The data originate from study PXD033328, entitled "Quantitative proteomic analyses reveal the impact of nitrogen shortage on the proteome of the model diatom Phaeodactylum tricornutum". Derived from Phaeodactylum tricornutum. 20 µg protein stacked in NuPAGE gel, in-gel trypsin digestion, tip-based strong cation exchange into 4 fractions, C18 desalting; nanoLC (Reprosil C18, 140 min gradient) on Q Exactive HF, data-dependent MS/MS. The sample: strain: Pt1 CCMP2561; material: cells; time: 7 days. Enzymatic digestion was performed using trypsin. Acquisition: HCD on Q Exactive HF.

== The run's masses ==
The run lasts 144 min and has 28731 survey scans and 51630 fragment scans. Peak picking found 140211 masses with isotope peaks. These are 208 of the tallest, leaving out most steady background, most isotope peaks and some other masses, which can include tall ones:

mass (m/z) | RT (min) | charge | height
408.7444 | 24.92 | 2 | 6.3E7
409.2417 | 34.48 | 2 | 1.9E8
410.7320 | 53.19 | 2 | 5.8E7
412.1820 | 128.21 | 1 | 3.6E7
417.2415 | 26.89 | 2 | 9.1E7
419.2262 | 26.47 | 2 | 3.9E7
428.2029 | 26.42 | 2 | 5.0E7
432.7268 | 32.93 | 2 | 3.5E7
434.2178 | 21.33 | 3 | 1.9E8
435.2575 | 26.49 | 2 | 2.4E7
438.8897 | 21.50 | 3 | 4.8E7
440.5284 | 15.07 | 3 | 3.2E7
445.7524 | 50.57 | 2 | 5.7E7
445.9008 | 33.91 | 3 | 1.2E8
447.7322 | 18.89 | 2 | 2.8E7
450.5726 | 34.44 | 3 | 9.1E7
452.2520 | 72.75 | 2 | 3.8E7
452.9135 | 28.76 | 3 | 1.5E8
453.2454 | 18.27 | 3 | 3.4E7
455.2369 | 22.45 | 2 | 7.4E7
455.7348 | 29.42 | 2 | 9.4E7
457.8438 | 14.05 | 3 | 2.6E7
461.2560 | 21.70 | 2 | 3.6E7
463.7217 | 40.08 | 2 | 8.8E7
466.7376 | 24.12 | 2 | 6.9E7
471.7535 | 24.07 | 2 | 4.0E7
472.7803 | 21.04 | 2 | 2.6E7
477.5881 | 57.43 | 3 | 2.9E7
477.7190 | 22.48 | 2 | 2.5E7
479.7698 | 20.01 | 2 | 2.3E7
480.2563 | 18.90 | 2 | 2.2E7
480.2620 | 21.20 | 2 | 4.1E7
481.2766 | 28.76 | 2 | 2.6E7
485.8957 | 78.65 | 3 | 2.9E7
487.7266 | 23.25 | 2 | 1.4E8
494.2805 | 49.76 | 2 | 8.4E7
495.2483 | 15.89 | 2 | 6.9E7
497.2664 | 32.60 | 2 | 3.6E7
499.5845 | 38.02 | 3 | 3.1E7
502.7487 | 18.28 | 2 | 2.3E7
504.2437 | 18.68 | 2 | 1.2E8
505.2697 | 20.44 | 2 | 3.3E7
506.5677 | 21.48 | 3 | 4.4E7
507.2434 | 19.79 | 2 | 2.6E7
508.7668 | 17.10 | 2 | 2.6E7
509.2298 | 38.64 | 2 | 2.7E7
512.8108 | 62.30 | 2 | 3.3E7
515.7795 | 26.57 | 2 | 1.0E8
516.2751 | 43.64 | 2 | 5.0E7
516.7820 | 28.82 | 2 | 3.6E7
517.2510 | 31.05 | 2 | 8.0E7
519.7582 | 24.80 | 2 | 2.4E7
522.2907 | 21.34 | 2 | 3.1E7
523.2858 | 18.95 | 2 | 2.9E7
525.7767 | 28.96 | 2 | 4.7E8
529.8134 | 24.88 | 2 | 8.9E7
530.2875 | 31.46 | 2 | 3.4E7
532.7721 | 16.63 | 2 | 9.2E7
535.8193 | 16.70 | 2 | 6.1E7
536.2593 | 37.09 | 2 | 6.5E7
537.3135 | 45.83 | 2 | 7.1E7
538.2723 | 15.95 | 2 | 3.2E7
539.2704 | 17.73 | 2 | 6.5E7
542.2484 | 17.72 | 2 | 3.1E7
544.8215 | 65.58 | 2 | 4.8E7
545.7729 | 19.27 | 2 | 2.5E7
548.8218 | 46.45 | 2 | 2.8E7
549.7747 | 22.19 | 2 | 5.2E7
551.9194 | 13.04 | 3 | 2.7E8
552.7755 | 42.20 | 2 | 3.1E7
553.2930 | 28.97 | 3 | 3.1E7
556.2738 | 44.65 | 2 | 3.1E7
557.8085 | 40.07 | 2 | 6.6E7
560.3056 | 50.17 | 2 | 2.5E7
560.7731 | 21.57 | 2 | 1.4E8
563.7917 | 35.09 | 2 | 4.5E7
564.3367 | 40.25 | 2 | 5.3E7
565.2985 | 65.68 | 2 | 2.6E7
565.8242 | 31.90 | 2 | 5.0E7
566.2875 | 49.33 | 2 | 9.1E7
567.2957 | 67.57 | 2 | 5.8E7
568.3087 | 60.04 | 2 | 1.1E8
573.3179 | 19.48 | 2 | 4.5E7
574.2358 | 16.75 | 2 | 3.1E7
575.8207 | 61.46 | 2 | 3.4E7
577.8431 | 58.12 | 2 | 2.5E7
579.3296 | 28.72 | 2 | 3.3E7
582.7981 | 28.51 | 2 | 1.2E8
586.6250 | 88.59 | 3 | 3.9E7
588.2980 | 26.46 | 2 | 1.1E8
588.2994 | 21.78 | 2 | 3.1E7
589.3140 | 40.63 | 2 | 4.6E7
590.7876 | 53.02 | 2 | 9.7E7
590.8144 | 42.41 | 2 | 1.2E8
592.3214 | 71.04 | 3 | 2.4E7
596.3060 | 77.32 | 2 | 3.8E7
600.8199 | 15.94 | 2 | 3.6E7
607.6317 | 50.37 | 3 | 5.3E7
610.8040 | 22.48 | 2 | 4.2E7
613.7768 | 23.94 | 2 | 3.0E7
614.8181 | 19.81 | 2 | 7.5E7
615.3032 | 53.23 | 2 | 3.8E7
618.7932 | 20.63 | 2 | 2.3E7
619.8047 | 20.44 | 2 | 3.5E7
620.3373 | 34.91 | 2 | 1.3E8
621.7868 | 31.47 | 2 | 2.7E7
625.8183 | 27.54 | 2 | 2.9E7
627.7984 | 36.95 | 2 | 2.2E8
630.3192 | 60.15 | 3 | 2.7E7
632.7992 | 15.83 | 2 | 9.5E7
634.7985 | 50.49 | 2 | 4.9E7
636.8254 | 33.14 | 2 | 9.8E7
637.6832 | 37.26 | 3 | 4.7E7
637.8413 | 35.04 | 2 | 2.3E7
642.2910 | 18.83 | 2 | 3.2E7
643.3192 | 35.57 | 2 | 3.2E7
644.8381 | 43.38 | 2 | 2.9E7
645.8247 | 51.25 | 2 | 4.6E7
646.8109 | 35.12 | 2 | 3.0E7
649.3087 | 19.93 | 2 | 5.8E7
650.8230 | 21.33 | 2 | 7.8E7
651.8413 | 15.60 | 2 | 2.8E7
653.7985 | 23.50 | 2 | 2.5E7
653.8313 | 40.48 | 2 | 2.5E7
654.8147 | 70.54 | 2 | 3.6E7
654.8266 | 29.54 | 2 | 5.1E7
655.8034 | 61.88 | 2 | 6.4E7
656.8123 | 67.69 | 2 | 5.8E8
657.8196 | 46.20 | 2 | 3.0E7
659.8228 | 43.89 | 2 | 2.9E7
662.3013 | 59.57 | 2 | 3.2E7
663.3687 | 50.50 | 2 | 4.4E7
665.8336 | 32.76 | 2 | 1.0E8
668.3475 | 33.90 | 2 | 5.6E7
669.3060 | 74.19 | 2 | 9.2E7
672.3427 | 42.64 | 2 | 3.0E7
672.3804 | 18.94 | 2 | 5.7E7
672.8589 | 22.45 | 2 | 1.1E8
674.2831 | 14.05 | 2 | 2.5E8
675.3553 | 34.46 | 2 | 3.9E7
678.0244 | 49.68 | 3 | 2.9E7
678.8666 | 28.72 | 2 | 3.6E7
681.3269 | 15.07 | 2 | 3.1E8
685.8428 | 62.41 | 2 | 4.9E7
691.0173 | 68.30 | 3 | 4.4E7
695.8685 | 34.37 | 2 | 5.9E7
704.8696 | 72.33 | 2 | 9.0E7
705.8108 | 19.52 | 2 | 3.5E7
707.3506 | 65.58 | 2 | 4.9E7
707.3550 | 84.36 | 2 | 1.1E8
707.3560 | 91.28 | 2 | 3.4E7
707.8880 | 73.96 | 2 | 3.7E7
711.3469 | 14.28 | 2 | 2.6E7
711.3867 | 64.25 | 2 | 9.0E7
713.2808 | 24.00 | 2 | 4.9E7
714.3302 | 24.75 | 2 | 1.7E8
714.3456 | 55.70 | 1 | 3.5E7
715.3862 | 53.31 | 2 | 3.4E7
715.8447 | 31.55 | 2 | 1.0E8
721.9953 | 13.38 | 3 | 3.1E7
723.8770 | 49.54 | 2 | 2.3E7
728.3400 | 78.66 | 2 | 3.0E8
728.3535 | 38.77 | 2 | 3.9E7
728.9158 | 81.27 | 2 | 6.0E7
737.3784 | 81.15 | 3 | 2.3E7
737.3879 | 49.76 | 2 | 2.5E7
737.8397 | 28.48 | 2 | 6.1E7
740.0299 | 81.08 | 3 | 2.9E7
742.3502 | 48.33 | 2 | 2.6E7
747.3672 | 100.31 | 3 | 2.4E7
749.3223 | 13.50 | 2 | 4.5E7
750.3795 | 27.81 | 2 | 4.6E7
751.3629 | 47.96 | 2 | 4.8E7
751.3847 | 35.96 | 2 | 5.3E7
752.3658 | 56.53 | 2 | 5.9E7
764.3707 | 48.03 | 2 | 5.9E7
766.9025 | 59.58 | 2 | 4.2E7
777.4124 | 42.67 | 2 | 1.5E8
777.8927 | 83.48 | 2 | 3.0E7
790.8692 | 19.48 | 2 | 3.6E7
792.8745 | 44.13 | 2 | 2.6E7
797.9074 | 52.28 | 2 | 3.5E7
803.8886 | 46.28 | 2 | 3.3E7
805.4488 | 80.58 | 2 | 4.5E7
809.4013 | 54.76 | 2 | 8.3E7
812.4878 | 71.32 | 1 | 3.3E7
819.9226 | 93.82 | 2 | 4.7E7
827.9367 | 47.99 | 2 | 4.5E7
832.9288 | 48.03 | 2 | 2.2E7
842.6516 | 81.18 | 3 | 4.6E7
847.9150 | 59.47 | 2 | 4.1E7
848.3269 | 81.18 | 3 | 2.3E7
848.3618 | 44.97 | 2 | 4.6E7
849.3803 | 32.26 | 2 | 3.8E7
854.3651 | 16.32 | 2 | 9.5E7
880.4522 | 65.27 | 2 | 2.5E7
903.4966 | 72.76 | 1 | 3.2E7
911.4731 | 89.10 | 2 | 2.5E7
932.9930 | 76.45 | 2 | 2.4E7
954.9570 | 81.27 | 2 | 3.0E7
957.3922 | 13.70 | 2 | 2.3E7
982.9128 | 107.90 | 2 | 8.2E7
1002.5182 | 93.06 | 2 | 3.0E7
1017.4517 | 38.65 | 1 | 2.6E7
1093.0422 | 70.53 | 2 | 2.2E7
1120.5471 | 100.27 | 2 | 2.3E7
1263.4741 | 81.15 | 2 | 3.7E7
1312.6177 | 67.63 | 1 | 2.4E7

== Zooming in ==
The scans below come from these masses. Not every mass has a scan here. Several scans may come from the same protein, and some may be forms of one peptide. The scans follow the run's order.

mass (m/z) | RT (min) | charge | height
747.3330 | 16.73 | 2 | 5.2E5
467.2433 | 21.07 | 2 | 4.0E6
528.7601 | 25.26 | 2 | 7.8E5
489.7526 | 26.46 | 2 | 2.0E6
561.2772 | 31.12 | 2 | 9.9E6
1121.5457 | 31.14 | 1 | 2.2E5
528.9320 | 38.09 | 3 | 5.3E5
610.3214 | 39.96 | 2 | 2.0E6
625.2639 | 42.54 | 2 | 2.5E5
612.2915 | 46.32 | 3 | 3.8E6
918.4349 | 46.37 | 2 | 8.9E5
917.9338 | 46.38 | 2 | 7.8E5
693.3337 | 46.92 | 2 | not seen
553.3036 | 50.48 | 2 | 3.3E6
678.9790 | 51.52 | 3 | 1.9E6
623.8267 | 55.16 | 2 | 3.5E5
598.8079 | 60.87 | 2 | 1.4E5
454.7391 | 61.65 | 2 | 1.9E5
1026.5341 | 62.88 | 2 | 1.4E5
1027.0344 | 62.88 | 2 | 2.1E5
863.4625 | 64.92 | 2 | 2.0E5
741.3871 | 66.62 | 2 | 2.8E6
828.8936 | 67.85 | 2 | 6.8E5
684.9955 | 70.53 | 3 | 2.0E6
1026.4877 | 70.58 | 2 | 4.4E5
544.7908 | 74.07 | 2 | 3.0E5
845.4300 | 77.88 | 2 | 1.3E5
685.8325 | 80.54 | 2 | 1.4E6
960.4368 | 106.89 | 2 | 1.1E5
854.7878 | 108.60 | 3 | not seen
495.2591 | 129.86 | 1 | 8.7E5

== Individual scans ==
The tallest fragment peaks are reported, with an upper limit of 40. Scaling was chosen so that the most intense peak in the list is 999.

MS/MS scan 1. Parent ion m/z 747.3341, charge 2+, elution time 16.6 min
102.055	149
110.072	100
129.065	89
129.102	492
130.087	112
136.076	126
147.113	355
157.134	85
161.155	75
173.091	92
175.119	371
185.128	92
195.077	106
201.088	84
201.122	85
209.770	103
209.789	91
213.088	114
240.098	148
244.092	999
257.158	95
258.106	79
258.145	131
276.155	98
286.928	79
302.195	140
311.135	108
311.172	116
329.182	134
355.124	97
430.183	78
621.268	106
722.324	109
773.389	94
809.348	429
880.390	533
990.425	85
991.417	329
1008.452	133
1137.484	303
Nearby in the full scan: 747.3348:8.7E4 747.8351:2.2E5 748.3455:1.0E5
Peptide: GDALEQASTSEEEK (very strong, 99%)
Labelled peaks:
244.09: b3
880.39: y8
129.10: y1-H2O
809.35: y7
147.11: y1
991.42: y9-NH3
1137.48: y10
102.06: E immonium
240.10: int(EQ-H2O)
1008.45: y9
258.15: y2-H2O
130.09: y1-NH3
722.32: y6
621.27: y5
276.16: y2
185.13: int(AL)
990.43: y9-H2O
157.13: int(AL-CO)
258.11: int(EQ)

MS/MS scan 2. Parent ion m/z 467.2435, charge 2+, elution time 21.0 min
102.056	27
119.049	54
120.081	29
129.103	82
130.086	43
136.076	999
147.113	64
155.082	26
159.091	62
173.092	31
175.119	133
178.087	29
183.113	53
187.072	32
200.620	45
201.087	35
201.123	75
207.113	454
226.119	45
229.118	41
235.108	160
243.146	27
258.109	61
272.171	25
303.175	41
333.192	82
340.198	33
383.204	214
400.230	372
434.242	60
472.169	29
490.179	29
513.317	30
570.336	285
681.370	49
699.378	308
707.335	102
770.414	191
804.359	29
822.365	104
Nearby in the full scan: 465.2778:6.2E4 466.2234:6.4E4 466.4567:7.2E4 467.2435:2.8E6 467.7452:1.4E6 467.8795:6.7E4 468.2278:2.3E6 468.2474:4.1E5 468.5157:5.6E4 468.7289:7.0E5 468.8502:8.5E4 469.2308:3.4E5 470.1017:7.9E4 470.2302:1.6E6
Peptide: YAEGLPGAR (very strong, 99%)
Labelled peaks:
136.08: Y immonium
207.11: a2
400.23: y4
699.38: y7
570.34: y6
383.20: y4-NH3
770.41: y8
235.11: b2
175.12: y1
258.11: int(AEG)
681.37: y7-H2O
200.62: y4 2+
226.12: int(PGA)
303.18: y3
201.09: int(AE)
187.07: int(EG)
173.09: int(AE-CO)
513.32: y5
102.06: E immonium
155.08: int(PG)

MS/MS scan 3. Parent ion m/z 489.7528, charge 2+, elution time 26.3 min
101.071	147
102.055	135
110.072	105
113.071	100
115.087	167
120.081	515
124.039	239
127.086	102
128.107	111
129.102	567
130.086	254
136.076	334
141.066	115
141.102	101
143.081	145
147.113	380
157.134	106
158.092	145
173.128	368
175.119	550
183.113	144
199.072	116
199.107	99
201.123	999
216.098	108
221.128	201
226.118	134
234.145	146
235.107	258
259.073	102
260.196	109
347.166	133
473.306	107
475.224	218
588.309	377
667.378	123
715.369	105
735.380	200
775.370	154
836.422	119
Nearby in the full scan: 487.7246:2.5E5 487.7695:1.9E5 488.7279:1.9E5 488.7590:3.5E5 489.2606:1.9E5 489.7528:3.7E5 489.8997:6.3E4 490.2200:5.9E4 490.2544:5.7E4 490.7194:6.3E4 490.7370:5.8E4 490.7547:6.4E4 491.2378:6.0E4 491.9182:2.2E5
Peptide: AATFLQGDR (very strong, 99%)
Labelled peaks:
175.12: y1
120.08: F immonium
588.31: y5
475.22: y4
735.38: y6
115.09: a2
101.07: Q immonium
158.09: y1-NH3
143.08: b2
226.12: b3-H2O
347.17: y3
836.42: y7

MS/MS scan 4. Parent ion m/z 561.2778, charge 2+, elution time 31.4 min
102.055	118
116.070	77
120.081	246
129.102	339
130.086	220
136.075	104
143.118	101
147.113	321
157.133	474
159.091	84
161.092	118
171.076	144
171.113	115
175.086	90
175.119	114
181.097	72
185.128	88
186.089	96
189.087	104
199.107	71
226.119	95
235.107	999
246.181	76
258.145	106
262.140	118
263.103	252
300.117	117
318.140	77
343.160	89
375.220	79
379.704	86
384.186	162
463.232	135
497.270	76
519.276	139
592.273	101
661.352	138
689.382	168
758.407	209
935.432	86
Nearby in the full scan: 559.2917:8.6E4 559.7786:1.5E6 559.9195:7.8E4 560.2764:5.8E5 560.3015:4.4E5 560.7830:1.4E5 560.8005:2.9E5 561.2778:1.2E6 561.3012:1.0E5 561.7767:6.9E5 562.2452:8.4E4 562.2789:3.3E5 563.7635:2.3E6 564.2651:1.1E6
Peptide: DFTPTANIDK (very strong, 99%)
Labelled peaks:
235.11: a2
129.10: y1-H2O
147.11: y1
263.10: b2
120.08: F immonium
130.09: y1-NH3
758.41: y7
384.19: int(PTAN)
661.35: y6
262.14: y2
171.11: int(TP-CO)
186.09: int(AN)
343.16: int(NID)
379.70: y7 2+
375.22: y3
497.27: int(PTANI)
181.10: int(TP-H2O)
199.11: int(TP)

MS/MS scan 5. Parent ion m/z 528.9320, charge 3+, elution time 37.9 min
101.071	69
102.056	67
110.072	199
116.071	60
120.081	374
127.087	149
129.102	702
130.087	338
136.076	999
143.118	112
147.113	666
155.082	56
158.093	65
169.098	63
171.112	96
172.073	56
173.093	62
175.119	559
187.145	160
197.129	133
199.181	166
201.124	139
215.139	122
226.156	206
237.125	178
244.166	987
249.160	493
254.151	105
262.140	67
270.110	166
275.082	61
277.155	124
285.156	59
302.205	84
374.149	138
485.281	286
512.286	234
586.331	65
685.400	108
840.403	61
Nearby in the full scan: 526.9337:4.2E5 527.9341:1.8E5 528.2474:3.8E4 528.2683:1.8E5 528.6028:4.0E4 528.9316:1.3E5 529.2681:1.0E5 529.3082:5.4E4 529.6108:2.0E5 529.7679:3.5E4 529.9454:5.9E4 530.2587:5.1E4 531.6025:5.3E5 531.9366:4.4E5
Peptide: NC[Carbamidomethyl]VPGDVSAVTPGGVR (strong, 90%)
Labelled peaks:
175.12: y1
485.28: y5
374.15: b3
685.40: y7
158.09: y1-NH3
586.33: y6
275.08: b2
285.16: y6-NH3 2+

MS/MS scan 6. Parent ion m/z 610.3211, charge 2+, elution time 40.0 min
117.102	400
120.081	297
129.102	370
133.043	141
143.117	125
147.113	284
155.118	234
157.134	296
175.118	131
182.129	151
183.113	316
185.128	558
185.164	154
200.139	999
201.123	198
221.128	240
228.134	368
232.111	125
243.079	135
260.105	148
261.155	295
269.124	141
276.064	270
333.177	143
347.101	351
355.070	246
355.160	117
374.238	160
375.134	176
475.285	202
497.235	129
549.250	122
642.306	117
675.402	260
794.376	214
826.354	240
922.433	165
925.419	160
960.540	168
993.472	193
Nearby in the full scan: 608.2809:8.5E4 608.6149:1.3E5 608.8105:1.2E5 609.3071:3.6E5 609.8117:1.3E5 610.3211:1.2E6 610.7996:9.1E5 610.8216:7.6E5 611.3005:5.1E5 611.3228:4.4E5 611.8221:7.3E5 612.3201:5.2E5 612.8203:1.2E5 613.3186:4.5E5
Peptide: VC[Carbamidomethyl]DAVSITLNK (very strong, 99%)
Labelled peaks:
129.10: y1-H2O
261.16: y2
147.11: y1
675.40: y6
475.29: y4
375.13: b3
960.54: y9
374.24: y3
260.11: b2
133.04: C(cam) immonium
232.11: a2

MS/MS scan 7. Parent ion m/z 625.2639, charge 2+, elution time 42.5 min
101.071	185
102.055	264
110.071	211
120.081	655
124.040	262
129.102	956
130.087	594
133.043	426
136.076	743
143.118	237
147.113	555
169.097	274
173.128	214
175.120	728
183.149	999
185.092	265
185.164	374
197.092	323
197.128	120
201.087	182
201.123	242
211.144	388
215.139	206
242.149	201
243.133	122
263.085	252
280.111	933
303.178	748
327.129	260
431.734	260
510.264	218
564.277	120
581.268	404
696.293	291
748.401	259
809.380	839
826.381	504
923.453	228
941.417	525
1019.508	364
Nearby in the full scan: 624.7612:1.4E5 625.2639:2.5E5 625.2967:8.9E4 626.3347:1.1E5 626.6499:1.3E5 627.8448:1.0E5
Peptide: C[Carbamidomethyl]FDGC[Carbamidomethyl]VTSFR picked at isotope +1 (moderate, 80%)
Labelled peaks:
280.11: a2
175.12: y1
120.08: F immonium
941.42: y8
826.38: y7
133.04: a1
510.26: y4

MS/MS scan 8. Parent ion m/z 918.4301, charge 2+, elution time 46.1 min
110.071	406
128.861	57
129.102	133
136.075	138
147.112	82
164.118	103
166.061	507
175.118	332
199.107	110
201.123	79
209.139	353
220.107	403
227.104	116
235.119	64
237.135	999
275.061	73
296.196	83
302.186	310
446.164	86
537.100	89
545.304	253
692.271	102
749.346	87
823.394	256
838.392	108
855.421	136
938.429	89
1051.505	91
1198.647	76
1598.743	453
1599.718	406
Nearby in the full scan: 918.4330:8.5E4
Peptide: VHPETGYIDYDQLER picked at isotope +1 (strong, 90%)
Labelled peaks:
237.14: b2
1598.74: y13
110.07: H immonium
209.14: a2
175.12: y1
823.39: y6
545.30: y4
136.08: Y immonium
227.10: int(PE)
199.11: int(PE-CO)
1051.51: y8
938.43: y7
235.12: int(HP)

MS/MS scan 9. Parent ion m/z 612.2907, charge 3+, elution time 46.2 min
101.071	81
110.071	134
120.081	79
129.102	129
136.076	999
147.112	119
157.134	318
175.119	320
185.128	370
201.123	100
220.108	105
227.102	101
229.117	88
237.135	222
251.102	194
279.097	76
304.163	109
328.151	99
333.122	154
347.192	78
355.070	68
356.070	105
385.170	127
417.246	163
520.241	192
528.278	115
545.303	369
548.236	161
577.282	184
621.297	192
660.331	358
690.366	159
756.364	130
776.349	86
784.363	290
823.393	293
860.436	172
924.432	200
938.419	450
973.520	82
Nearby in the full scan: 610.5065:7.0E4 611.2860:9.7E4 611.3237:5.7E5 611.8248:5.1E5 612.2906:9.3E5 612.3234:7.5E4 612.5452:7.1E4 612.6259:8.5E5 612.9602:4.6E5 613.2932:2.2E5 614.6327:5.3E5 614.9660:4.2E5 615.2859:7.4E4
Peptide: VHPETGYIDYDQLER (very strong, 99%)
Labelled peaks:
136.08: Y immonium
938.42: y7
545.30: y4
660.33: y5
175.12: y1
823.39: y6
784.36: b7
237.14: b2
251.10: int(DY-CO)
520.24: int(YDQL)
621.30: b6
417.25: y3
548.24: int(PETGY)
110.07: H immonium
756.36: a7
385.17: int(PETG)
528.28: y4-NH3
304.16: y2
227.10: int(PE)
201.12: int(ID-CO)
328.15: int(PET)
229.12: int(ID)
101.07: Q immonium
279.10: int(DY)
Probably mixed in: IALSM[Oxidation]ITEAEK, charge 2, m/z 611.32; its peaks: y1 147.11, b2 185.13, y3 347.19, y5 577.28, y6 690.37, y8 924.43

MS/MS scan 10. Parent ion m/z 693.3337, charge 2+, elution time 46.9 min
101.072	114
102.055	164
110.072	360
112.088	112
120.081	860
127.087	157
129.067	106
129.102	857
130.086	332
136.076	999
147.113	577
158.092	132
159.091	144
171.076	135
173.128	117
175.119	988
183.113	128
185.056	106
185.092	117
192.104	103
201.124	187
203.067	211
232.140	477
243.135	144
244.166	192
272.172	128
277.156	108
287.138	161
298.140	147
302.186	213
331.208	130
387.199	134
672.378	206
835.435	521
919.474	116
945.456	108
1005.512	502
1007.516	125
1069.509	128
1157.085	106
Peptide: DSLSM[Oxidation]YNNLVGR picked at isotope +1 (very strong, 99%)
Labelled peaks:
136.08: Y immonium
175.12: y1
835.44: y7
1005.51: y9-CH4SO
232.14: y2
203.07: b2
672.38: y6
298.14: b3-H2O
158.09: y1-NH3
331.21: y3
1069.51: y9
112.09: R-NH3 immonium
185.06: b2-H2O

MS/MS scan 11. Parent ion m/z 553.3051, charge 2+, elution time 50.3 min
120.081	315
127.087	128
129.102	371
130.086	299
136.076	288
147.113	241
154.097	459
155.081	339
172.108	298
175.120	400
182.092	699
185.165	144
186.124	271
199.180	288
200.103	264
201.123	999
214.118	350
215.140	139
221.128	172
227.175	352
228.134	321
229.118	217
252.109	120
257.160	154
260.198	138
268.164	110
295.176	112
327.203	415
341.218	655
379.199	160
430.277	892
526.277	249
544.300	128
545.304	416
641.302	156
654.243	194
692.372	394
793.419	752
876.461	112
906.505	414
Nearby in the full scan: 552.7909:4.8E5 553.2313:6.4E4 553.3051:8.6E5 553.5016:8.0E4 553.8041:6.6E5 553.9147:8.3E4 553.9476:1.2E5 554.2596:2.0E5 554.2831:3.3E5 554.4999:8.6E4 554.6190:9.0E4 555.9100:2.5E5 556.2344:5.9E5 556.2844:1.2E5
Peptide: QAITFDGVVR (very strong, 99%)
Labelled peaks:
430.28: y4
793.42: y7
182.09: b2-H2O
545.30: y5
906.51: y8
175.12: y1
692.37: y6
120.08: F immonium
172.11: a2
200.10: b2
257.16: y2-NH3
215.14: int(IT)
544.30: prec-H2O 2+
295.18: b3-H2O

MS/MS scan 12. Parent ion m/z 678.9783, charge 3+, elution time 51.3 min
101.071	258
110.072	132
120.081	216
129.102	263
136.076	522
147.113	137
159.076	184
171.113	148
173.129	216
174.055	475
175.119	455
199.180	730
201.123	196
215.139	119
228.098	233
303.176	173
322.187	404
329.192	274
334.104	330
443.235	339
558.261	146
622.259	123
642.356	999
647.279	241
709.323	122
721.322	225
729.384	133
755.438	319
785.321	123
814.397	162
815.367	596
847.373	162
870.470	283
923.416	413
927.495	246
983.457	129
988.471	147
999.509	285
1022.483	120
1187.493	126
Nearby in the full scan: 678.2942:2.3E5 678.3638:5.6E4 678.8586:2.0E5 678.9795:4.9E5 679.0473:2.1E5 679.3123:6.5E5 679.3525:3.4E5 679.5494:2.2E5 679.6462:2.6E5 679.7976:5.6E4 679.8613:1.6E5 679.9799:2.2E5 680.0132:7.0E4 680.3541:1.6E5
Peptide: LIDPDRYDYVYDM[Oxidation]NAR (moderate, 80%)
Labelled peaks:
199.18: a2
815.37: y13-CH4SO 2+
136.08: Y immonium
175.12: y1
443.24: y4-CH4SO
647.28: int(PDRYD)
721.32: y6-CH4SO
847.37: y13 2+
988.47: b8
558.26: y5-CH4SO
983.46: y8-CH4SO
622.26: y5
785.32: y6

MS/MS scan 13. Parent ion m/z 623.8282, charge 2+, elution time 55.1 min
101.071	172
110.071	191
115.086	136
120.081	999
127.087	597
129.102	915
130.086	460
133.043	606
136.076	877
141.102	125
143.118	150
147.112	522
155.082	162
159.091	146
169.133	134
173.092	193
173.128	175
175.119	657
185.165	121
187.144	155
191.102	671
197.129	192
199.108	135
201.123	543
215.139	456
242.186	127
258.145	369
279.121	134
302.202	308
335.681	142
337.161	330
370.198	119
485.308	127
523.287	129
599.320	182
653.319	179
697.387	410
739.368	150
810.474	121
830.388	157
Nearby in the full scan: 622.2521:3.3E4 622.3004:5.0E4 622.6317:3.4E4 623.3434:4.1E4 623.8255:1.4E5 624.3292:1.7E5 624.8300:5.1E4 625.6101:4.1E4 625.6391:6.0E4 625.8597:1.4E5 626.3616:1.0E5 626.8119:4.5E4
Peptide: unidentified

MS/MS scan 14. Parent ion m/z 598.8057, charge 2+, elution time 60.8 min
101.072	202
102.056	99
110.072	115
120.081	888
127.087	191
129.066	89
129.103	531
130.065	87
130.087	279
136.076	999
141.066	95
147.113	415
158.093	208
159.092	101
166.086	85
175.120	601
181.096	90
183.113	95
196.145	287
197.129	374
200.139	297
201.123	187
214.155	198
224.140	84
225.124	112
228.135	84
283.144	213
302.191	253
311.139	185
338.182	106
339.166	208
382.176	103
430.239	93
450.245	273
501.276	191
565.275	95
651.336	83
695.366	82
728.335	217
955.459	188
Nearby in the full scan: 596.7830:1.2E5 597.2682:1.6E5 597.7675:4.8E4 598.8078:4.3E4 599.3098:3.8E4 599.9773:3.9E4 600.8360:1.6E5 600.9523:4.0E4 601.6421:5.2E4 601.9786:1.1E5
Peptide: QLNLYDFQR (strong, 90%)
Labelled peaks:
136.08: Y immonium
120.08: F immonium
175.12: y1
200.14: int(LN-CO)
450.25: y3
728.34: y5
283.14: y4 2+
158.09: y1-NH3
339.17: b3-NH3
101.07: a1
214.16: a2
955.46: y7
225.12: b2-NH3
338.18: b3-H2O
565.28: y4
228.14: int(LN)
224.14: b2-H2O

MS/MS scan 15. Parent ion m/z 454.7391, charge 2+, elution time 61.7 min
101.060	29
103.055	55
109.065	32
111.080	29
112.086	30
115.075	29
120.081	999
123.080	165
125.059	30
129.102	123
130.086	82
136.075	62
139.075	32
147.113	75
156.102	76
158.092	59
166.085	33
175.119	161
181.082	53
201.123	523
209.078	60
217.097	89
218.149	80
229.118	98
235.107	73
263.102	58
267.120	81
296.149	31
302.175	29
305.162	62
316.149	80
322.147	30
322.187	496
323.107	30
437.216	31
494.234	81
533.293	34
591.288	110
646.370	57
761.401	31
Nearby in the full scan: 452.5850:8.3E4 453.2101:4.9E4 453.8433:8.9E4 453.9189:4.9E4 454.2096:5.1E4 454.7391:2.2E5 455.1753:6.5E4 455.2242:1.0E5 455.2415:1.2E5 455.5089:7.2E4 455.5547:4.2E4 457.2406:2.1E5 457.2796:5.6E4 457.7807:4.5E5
Peptide: FDLSDIAK (strong, 85%)
Labelled peaks:
120.08: F immonium
201.12: y2-NH3
129.10: y1-H2O
229.12: int(DL)
130.09: y1-NH3
316.15: int(DLS)
218.15: y2
147.11: y1
235.11: a2
263.10: b2
646.37: y6
533.29: y5
761.40: y7

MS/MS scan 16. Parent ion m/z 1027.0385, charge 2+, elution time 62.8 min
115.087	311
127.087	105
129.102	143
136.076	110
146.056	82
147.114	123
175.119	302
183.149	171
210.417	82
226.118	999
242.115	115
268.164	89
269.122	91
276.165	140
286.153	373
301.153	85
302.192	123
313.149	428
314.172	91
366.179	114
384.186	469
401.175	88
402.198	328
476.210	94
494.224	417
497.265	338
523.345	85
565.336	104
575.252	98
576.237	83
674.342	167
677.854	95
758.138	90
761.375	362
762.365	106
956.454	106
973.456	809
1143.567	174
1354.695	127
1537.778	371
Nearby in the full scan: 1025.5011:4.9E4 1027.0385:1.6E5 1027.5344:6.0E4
Peptide: TGTAALPSPIGLPDSPSQQSK picked at isotope +1 (strong, 90%)
Labelled peaks:
973.46: y9
384.19: b5-H2O
313.15: b4-H2O
1537.78: y15
761.38: y7
497.27: b6-H2O
402.20: b5
1143.57: y11
674.34: y6
129.10: y1-H2O
147.11: y1
242.12: b3-H2O
565.34: int(PSPIGL)
268.16: int(PIG)

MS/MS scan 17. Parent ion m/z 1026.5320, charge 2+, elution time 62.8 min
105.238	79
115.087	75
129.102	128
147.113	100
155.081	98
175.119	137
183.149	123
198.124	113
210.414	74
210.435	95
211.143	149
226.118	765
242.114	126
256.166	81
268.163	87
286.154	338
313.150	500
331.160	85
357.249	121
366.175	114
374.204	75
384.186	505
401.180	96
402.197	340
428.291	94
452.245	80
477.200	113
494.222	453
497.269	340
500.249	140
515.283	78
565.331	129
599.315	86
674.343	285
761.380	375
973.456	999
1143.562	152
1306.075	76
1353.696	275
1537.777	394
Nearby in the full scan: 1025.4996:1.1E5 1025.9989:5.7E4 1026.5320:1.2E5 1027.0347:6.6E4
Peptide: TGTAALPSPIGLPDSPSQQSK (strong, 90%)
Labelled peaks:
973.46: y9
384.19: b5-H2O
313.15: b4-H2O
1537.78: y15
761.38: y7
497.27: b6-H2O
402.20: b5
674.34: y6
1353.70: y13
1143.56: y11
211.14: int(LP)
565.33: int(PSPIGL)
129.10: y1-H2O
242.11: b3-H2O
183.15: int(LP-CO)
147.11: y1
268.16: int(PIG)
331.16: b4
256.17: int(AAL)
515.28: b6
374.20: a5

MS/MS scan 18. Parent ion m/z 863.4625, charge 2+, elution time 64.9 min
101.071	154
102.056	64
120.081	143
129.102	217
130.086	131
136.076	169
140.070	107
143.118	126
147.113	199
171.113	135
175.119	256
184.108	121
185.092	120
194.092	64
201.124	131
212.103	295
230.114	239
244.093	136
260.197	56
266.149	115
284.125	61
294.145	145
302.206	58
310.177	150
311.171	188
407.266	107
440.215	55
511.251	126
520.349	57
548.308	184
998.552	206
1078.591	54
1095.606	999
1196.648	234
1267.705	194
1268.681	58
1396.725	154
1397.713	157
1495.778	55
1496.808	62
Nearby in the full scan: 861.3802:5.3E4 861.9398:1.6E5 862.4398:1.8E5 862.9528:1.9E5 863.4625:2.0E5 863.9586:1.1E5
Peptide: QTVEATPPEEILIER picked at isotope +1 (very strong, 99%)
Labelled peaks:
1095.61: y9
212.10: b2-H2O
175.12: y1
230.11: b2
1196.65: y10
998.55: y8
1267.71: y11
311.17: b3-H2O
548.31: y9 2+
1396.73: y12
101.07: a1
201.12: int(TV)
511.25: b5-H2O
102.06: E immonium
1495.78: y13
440.22: b4-H2O
1078.59: y9-NH3

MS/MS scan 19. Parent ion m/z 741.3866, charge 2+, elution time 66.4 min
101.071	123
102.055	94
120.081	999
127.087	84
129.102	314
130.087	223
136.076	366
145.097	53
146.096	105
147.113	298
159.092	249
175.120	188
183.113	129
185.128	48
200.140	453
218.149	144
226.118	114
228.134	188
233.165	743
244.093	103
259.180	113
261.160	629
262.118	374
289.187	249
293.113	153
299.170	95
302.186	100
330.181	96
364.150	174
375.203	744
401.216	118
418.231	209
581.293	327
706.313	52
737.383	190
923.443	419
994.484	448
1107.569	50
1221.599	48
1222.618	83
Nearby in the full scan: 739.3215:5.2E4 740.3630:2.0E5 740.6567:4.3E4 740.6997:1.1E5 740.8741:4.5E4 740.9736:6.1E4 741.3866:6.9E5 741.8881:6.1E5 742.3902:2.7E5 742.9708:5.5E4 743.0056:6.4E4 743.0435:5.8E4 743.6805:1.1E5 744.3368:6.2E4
Peptide: LFNIAGEGVYEAAK (very strong, 99%)
Labelled peaks:
120.08: F immonium
375.20: b3
233.17: a2
261.16: b2
200.14: y2-H2O
994.48: y10
923.44: y9
262.12: int(FN)
136.08: Y immonium
581.29: y5
129.10: y1-H2O
147.11: y1
289.19: y3
130.09: y1-NH3
418.23: y4
737.38: y7
228.13: int(NI)
364.15: int(YEA)
293.11: int(YE)
218.15: y2
244.09: int(GEG)
299.17: int(NIA)
102.06: E immonium
1107.57: y11
185.13: int(IA)

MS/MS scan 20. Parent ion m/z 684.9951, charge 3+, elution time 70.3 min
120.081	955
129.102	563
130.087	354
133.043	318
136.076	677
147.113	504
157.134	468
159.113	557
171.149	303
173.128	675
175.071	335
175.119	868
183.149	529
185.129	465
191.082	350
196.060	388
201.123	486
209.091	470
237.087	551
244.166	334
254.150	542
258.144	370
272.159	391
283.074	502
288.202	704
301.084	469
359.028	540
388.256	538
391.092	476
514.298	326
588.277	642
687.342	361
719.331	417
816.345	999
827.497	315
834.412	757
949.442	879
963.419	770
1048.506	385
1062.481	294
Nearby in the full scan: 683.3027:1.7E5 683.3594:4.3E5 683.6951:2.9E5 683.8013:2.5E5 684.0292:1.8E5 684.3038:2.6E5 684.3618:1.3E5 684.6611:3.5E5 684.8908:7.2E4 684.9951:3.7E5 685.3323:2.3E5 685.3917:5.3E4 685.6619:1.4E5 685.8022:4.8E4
Peptide: DSGGLRDDFVC[Carbamidomethyl]DDIVLQK picked at isotope +1 (strong, 90%)
Labelled peaks:
816.35: b8
120.08: F immonium
963.42: b9
129.10: y1-H2O
388.26: y3
147.11: y1
391.09: int(C[Carbamidomethyl]DD)
258.14: y2-NH3
130.09: y1-NH3
175.07: a2
244.17: y4 2+
133.04: C(cam) immonium
1062.48: b10

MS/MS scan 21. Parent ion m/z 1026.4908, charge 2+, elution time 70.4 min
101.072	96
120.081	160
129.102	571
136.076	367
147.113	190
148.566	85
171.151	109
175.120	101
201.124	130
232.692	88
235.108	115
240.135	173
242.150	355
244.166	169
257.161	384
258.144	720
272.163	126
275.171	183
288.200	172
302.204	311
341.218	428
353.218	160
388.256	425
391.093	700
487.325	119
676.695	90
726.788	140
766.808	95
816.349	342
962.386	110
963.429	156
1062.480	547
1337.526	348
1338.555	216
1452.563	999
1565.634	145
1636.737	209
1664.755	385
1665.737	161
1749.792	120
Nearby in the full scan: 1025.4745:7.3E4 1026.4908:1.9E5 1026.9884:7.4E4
Peptide: DSGGLRDDFVC[Carbamidomethyl]DDIVLQK (very strong, 99%)
Labelled peaks:
1452.56: b13
258.14: y2-NH3
391.09: int(C[Carbamidomethyl]DD)
129.10: y1-H2O
1062.48: b10
341.22: int(VLQ)
388.26: y3
1664.76: b15
257.16: y2-H2O
242.15: int(LQ)
1337.53: b12
816.35: b8
147.11: y1
275.17: y2
120.08: F immonium
963.43: b9
1565.63: b14
726.79: b13 2+
487.33: y4
101.07: Q immonium

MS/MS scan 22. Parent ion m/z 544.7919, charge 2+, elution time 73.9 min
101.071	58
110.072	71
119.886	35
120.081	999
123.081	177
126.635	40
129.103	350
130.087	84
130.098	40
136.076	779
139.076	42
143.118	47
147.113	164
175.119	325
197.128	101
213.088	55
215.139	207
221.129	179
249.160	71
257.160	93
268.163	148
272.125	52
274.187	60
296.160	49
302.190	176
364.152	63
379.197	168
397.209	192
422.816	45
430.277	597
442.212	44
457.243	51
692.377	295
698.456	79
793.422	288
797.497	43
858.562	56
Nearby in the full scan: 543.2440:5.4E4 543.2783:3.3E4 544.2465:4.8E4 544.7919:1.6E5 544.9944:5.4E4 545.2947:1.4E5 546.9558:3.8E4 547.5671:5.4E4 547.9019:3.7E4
Relative to scan 11, this peptide measures about 17.03 Da lighter. Recurring here: scan 11's y1, y4, y6 and y7.
Peptide: [Gln->pyro-Glu]-QAITFDGVVR (very strong, 99%)
Labelled peaks:
120.08: F immonium
430.28: y4
175.12: y1
692.38: y6
793.42: y7
215.14: int(IT)
397.21: b4
379.20: b4-H2O
268.16: a3
197.13: int(IT-H2O)
257.16: y2-NH3
364.15: int(TFD)
274.19: y2
101.07: Q immonium
272.13: int(DGV)
296.16: b3

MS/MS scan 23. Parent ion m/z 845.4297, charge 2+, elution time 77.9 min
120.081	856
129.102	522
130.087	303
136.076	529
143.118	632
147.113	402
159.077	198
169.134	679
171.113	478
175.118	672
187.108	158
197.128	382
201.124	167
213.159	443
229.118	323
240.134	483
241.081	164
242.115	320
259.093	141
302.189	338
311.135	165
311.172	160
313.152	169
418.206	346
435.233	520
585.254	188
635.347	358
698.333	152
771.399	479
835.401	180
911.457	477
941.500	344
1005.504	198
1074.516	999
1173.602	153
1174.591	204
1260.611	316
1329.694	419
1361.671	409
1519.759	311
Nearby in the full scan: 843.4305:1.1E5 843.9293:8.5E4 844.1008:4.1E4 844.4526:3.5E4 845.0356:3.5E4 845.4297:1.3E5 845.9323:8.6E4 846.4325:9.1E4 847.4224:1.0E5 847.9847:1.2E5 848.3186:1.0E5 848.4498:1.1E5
Peptide: AVSATSVYFESLPYR (very strong, 99%)
Labelled peaks:
1074.52: y8
120.08: F immonium
175.12: y1
143.12: a2
136.08: Y immonium
435.23: y3
240.13: b3-H2O
171.11: b2
911.46: y7
1361.67: y11
635.35: y5
418.21: y3-NH3
1260.61: y10
1519.76: y13
159.08: int(SA)
201.12: int(SL)
311.14: int(YF)
311.17: b4-H2O
187.11: int(VS)
1173.60: y9

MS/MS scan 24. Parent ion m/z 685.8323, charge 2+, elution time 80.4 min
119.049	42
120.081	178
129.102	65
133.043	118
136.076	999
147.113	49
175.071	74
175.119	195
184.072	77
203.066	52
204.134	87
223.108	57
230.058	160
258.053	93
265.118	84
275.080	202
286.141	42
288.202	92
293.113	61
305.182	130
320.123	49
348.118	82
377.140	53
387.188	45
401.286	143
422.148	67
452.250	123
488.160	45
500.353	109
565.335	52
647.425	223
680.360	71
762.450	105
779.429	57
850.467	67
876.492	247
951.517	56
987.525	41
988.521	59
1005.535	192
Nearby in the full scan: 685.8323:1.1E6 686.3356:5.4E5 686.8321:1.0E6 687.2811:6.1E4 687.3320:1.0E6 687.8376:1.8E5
Peptide: DSYENDFVLLR (very strong, 99%)
Labelled peaks:
136.08: Y immonium
876.49: y7
647.43: y5
175.12: y1
1005.54: y8
120.08: F immonium
401.29: y3
500.35: y4
762.45: y6
288.20: y2
265.12: int(YE-CO)
348.12: b3-H2O
175.07: a2
293.11: int(YE)
203.07: b2
987.53: y8-H2O

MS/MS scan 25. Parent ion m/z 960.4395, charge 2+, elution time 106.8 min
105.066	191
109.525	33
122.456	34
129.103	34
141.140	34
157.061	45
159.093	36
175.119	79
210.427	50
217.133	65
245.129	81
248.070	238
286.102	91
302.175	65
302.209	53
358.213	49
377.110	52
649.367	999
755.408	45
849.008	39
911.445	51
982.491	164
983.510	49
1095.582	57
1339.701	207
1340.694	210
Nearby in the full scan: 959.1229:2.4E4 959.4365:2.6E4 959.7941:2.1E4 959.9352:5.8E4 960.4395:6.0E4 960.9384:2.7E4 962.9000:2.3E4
Peptide: SC[Carbamidomethyl]ESDPFLAFDPYTLR picked at isotope +2 (very strong, 99%)
Labelled peaks:
649.37: y5
248.07: b2
1340.69: y11 M+1
1339.70: y11
982.49: y8
245.13: int(PF)
175.12: y1
217.13: int(PF-CO)
1095.58: y9
377.11: b3
358.21: int(PFL)

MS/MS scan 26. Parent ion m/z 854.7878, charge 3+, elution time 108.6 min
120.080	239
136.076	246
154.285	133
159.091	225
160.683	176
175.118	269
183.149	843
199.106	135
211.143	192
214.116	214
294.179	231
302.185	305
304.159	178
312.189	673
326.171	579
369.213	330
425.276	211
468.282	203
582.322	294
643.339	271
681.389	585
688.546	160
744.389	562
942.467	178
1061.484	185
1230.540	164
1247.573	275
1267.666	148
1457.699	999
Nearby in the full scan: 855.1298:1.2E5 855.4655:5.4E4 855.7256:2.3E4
Peptide: VNPSALVPTLIPIDATTDTPIEER (strong, 90%)
Labelled peaks:
1457.70: y13
183.15: int(IP-CO)
312.19: int(PTL)
681.39: b7
326.17: int(PID)
744.39: y6
369.21: int(PSAL)
582.32: b6
1247.57: y11
643.34: y5
175.12: y1
294.18: int(PTL-H2O)
214.12: b2
425.28: int(PTLI)
468.28: int(PSALV)
211.14: int(IP)
304.16: y2
1230.54: y11-NH3
199.11: int(PT)

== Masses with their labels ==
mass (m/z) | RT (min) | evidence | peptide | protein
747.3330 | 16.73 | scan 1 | GDALEQASTSEEEK | Uncharacterized protein (B7FWL2)
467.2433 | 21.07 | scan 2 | YAEGLPGAR | Serine hydroxymethyltransferase (A0A8J9TKJ8)
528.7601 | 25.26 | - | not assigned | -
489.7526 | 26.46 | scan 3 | AATFLQGDR | NAD-dependent epimerase/dehydratase domain-containing protein (B7GB44)
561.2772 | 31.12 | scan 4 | DFTPTANIDK | Large ribosomal subunit protein uL15/eL18 domain-containing protein (A0A8J9WZ82)
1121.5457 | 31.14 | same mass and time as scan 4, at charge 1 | DFTPTANIDK | Large ribosomal subunit protein uL15/eL18 domain-containing protein (A0A8J9WZ82)
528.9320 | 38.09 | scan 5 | NC[Carbamidomethyl]VPGDVSAVTPGGVR | Serine hydroxymethyltransferase (A0A8J9TKJ8)
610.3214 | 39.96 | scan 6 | VC[Carbamidomethyl]DAVSITLNK | Serine hydroxymethyltransferase (A0A8J9TKJ8)
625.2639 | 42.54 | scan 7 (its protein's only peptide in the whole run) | C[Carbamidomethyl]FDGC[Carbamidomethyl]VTSFR picked at isotope +1 (uncertain) | Mitochondrial import inner membrane translocase subunit (B7G5E1), if the peptide is right (rests on one peptide)
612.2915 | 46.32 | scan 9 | VHPETGYIDYDQLER | Serine hydroxymethyltransferase (A0A8J9TKJ8)
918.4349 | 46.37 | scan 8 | VHPETGYIDYDQLER picked at isotope +1 | Serine hydroxymethyltransferase (A0A8J9TKJ8)
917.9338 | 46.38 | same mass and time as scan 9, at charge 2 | VHPETGYIDYDQLER | Serine hydroxymethyltransferase (A0A8J9TKJ8)
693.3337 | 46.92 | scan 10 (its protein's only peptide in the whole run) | DSLSM[Oxidation]YNNLVGR picked at isotope +1 | Mitochondrial import inner membrane translocase subunit (B7G5E1) (rests on one peptide)
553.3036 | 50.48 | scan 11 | QAITFDGVVR | NAD-dependent epimerase/dehydratase domain-containing protein (B7GB44)
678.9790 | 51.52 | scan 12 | LIDPDRYDYVYDM[Oxidation]NAR (uncertain) | NAD-dependent epimerase/dehydratase domain-containing protein (B7GB44), if the peptide is right
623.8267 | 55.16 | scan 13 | not assigned | -
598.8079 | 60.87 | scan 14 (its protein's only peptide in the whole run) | QLNLYDFQR | HSF-type DNA-binding domain-containing protein (A0A8J9SDI2) (rests on one peptide)
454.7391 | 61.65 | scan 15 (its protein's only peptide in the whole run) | FDLSDIAK | Uncharacterized protein (B7G2W8) (rests on one peptide)
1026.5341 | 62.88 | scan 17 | TGTAALPSPIGLPDSPSQQSK | Uncharacterized protein (B7FWL2)
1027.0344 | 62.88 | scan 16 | TGTAALPSPIGLPDSPSQQSK picked at isotope +1 | Uncharacterized protein (B7FWL2)
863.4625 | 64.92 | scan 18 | QTVEATPPEEILIER picked at isotope +1 | Uncharacterized protein (B7FWL2)
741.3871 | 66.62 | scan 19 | LFNIAGEGVYEAAK | Large ribosomal subunit protein uL15/eL18 domain-containing protein (A0A8J9WZ82)
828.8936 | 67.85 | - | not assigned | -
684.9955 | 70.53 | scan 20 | DSGGLRDDFVC[Carbamidomethyl]DDIVLQK picked at isotope +1 | NAD-dependent epimerase/dehydratase domain-containing protein (B7GB44)
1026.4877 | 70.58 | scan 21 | DSGGLRDDFVC[Carbamidomethyl]DDIVLQK | NAD-dependent epimerase/dehydratase domain-containing protein (B7GB44)
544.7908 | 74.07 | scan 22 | [Gln->pyro-Glu]-QAITFDGVVR | NAD-dependent epimerase/dehydratase domain-containing protein (B7GB44)
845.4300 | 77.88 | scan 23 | AVSATSVYFESLPYR | Serine hydroxymethyltransferase (A0A8J9TKJ8)
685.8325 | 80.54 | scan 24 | DSYENDFVLLR | NAD-dependent epimerase/dehydratase domain-containing protein (B7GB44)
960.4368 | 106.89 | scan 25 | SC[Carbamidomethyl]ESDPFLAFDPYTLR picked at isotope +2 | Uncharacterized protein (B7FWL2)
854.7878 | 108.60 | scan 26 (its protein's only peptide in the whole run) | VNPSALVPTLIPIDATTDTPIEER | GST C-terminal domain-containing protein (B7FZ32) (rests on one peptide)
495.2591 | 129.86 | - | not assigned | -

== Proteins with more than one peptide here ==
- Scans 1, 16, 17, 18 and 25: 4 peptides of Uncharacterized protein (PHATRDRAFT_45140, B7FWL2). These scans cover residues 266-286, 392-406, 479-494 and 568-581 of its 595 residues.
- Scans 2, 5, 6, 8, 9 and 23: 5 peptides of Serine hydroxymethyltransferase (PTTT1_LOCUS44092, A0A8J9TKJ8). These scans cover residues 55-63, 147-176 and 352-378 of its 466 residues.
- Scans 3, 11, 20, 21, 22 and 24: 4 peptides of NAD-dependent epimerase/dehydratase domain-containing protein (PHATRDRAFT_30466, B7GB44). These scans cover residues 72-80, 245-254 and 319-347 of its 361 residues. Scan 12 may belong here too.
- Scans 4 and 19: 2 peptides of Large ribosomal subunit protein uL15/eL18 domain-containing protein (PTTT1_LOCUS5168, A0A8J9WZ82). These scans cover residues 68-91 of its 146 residues.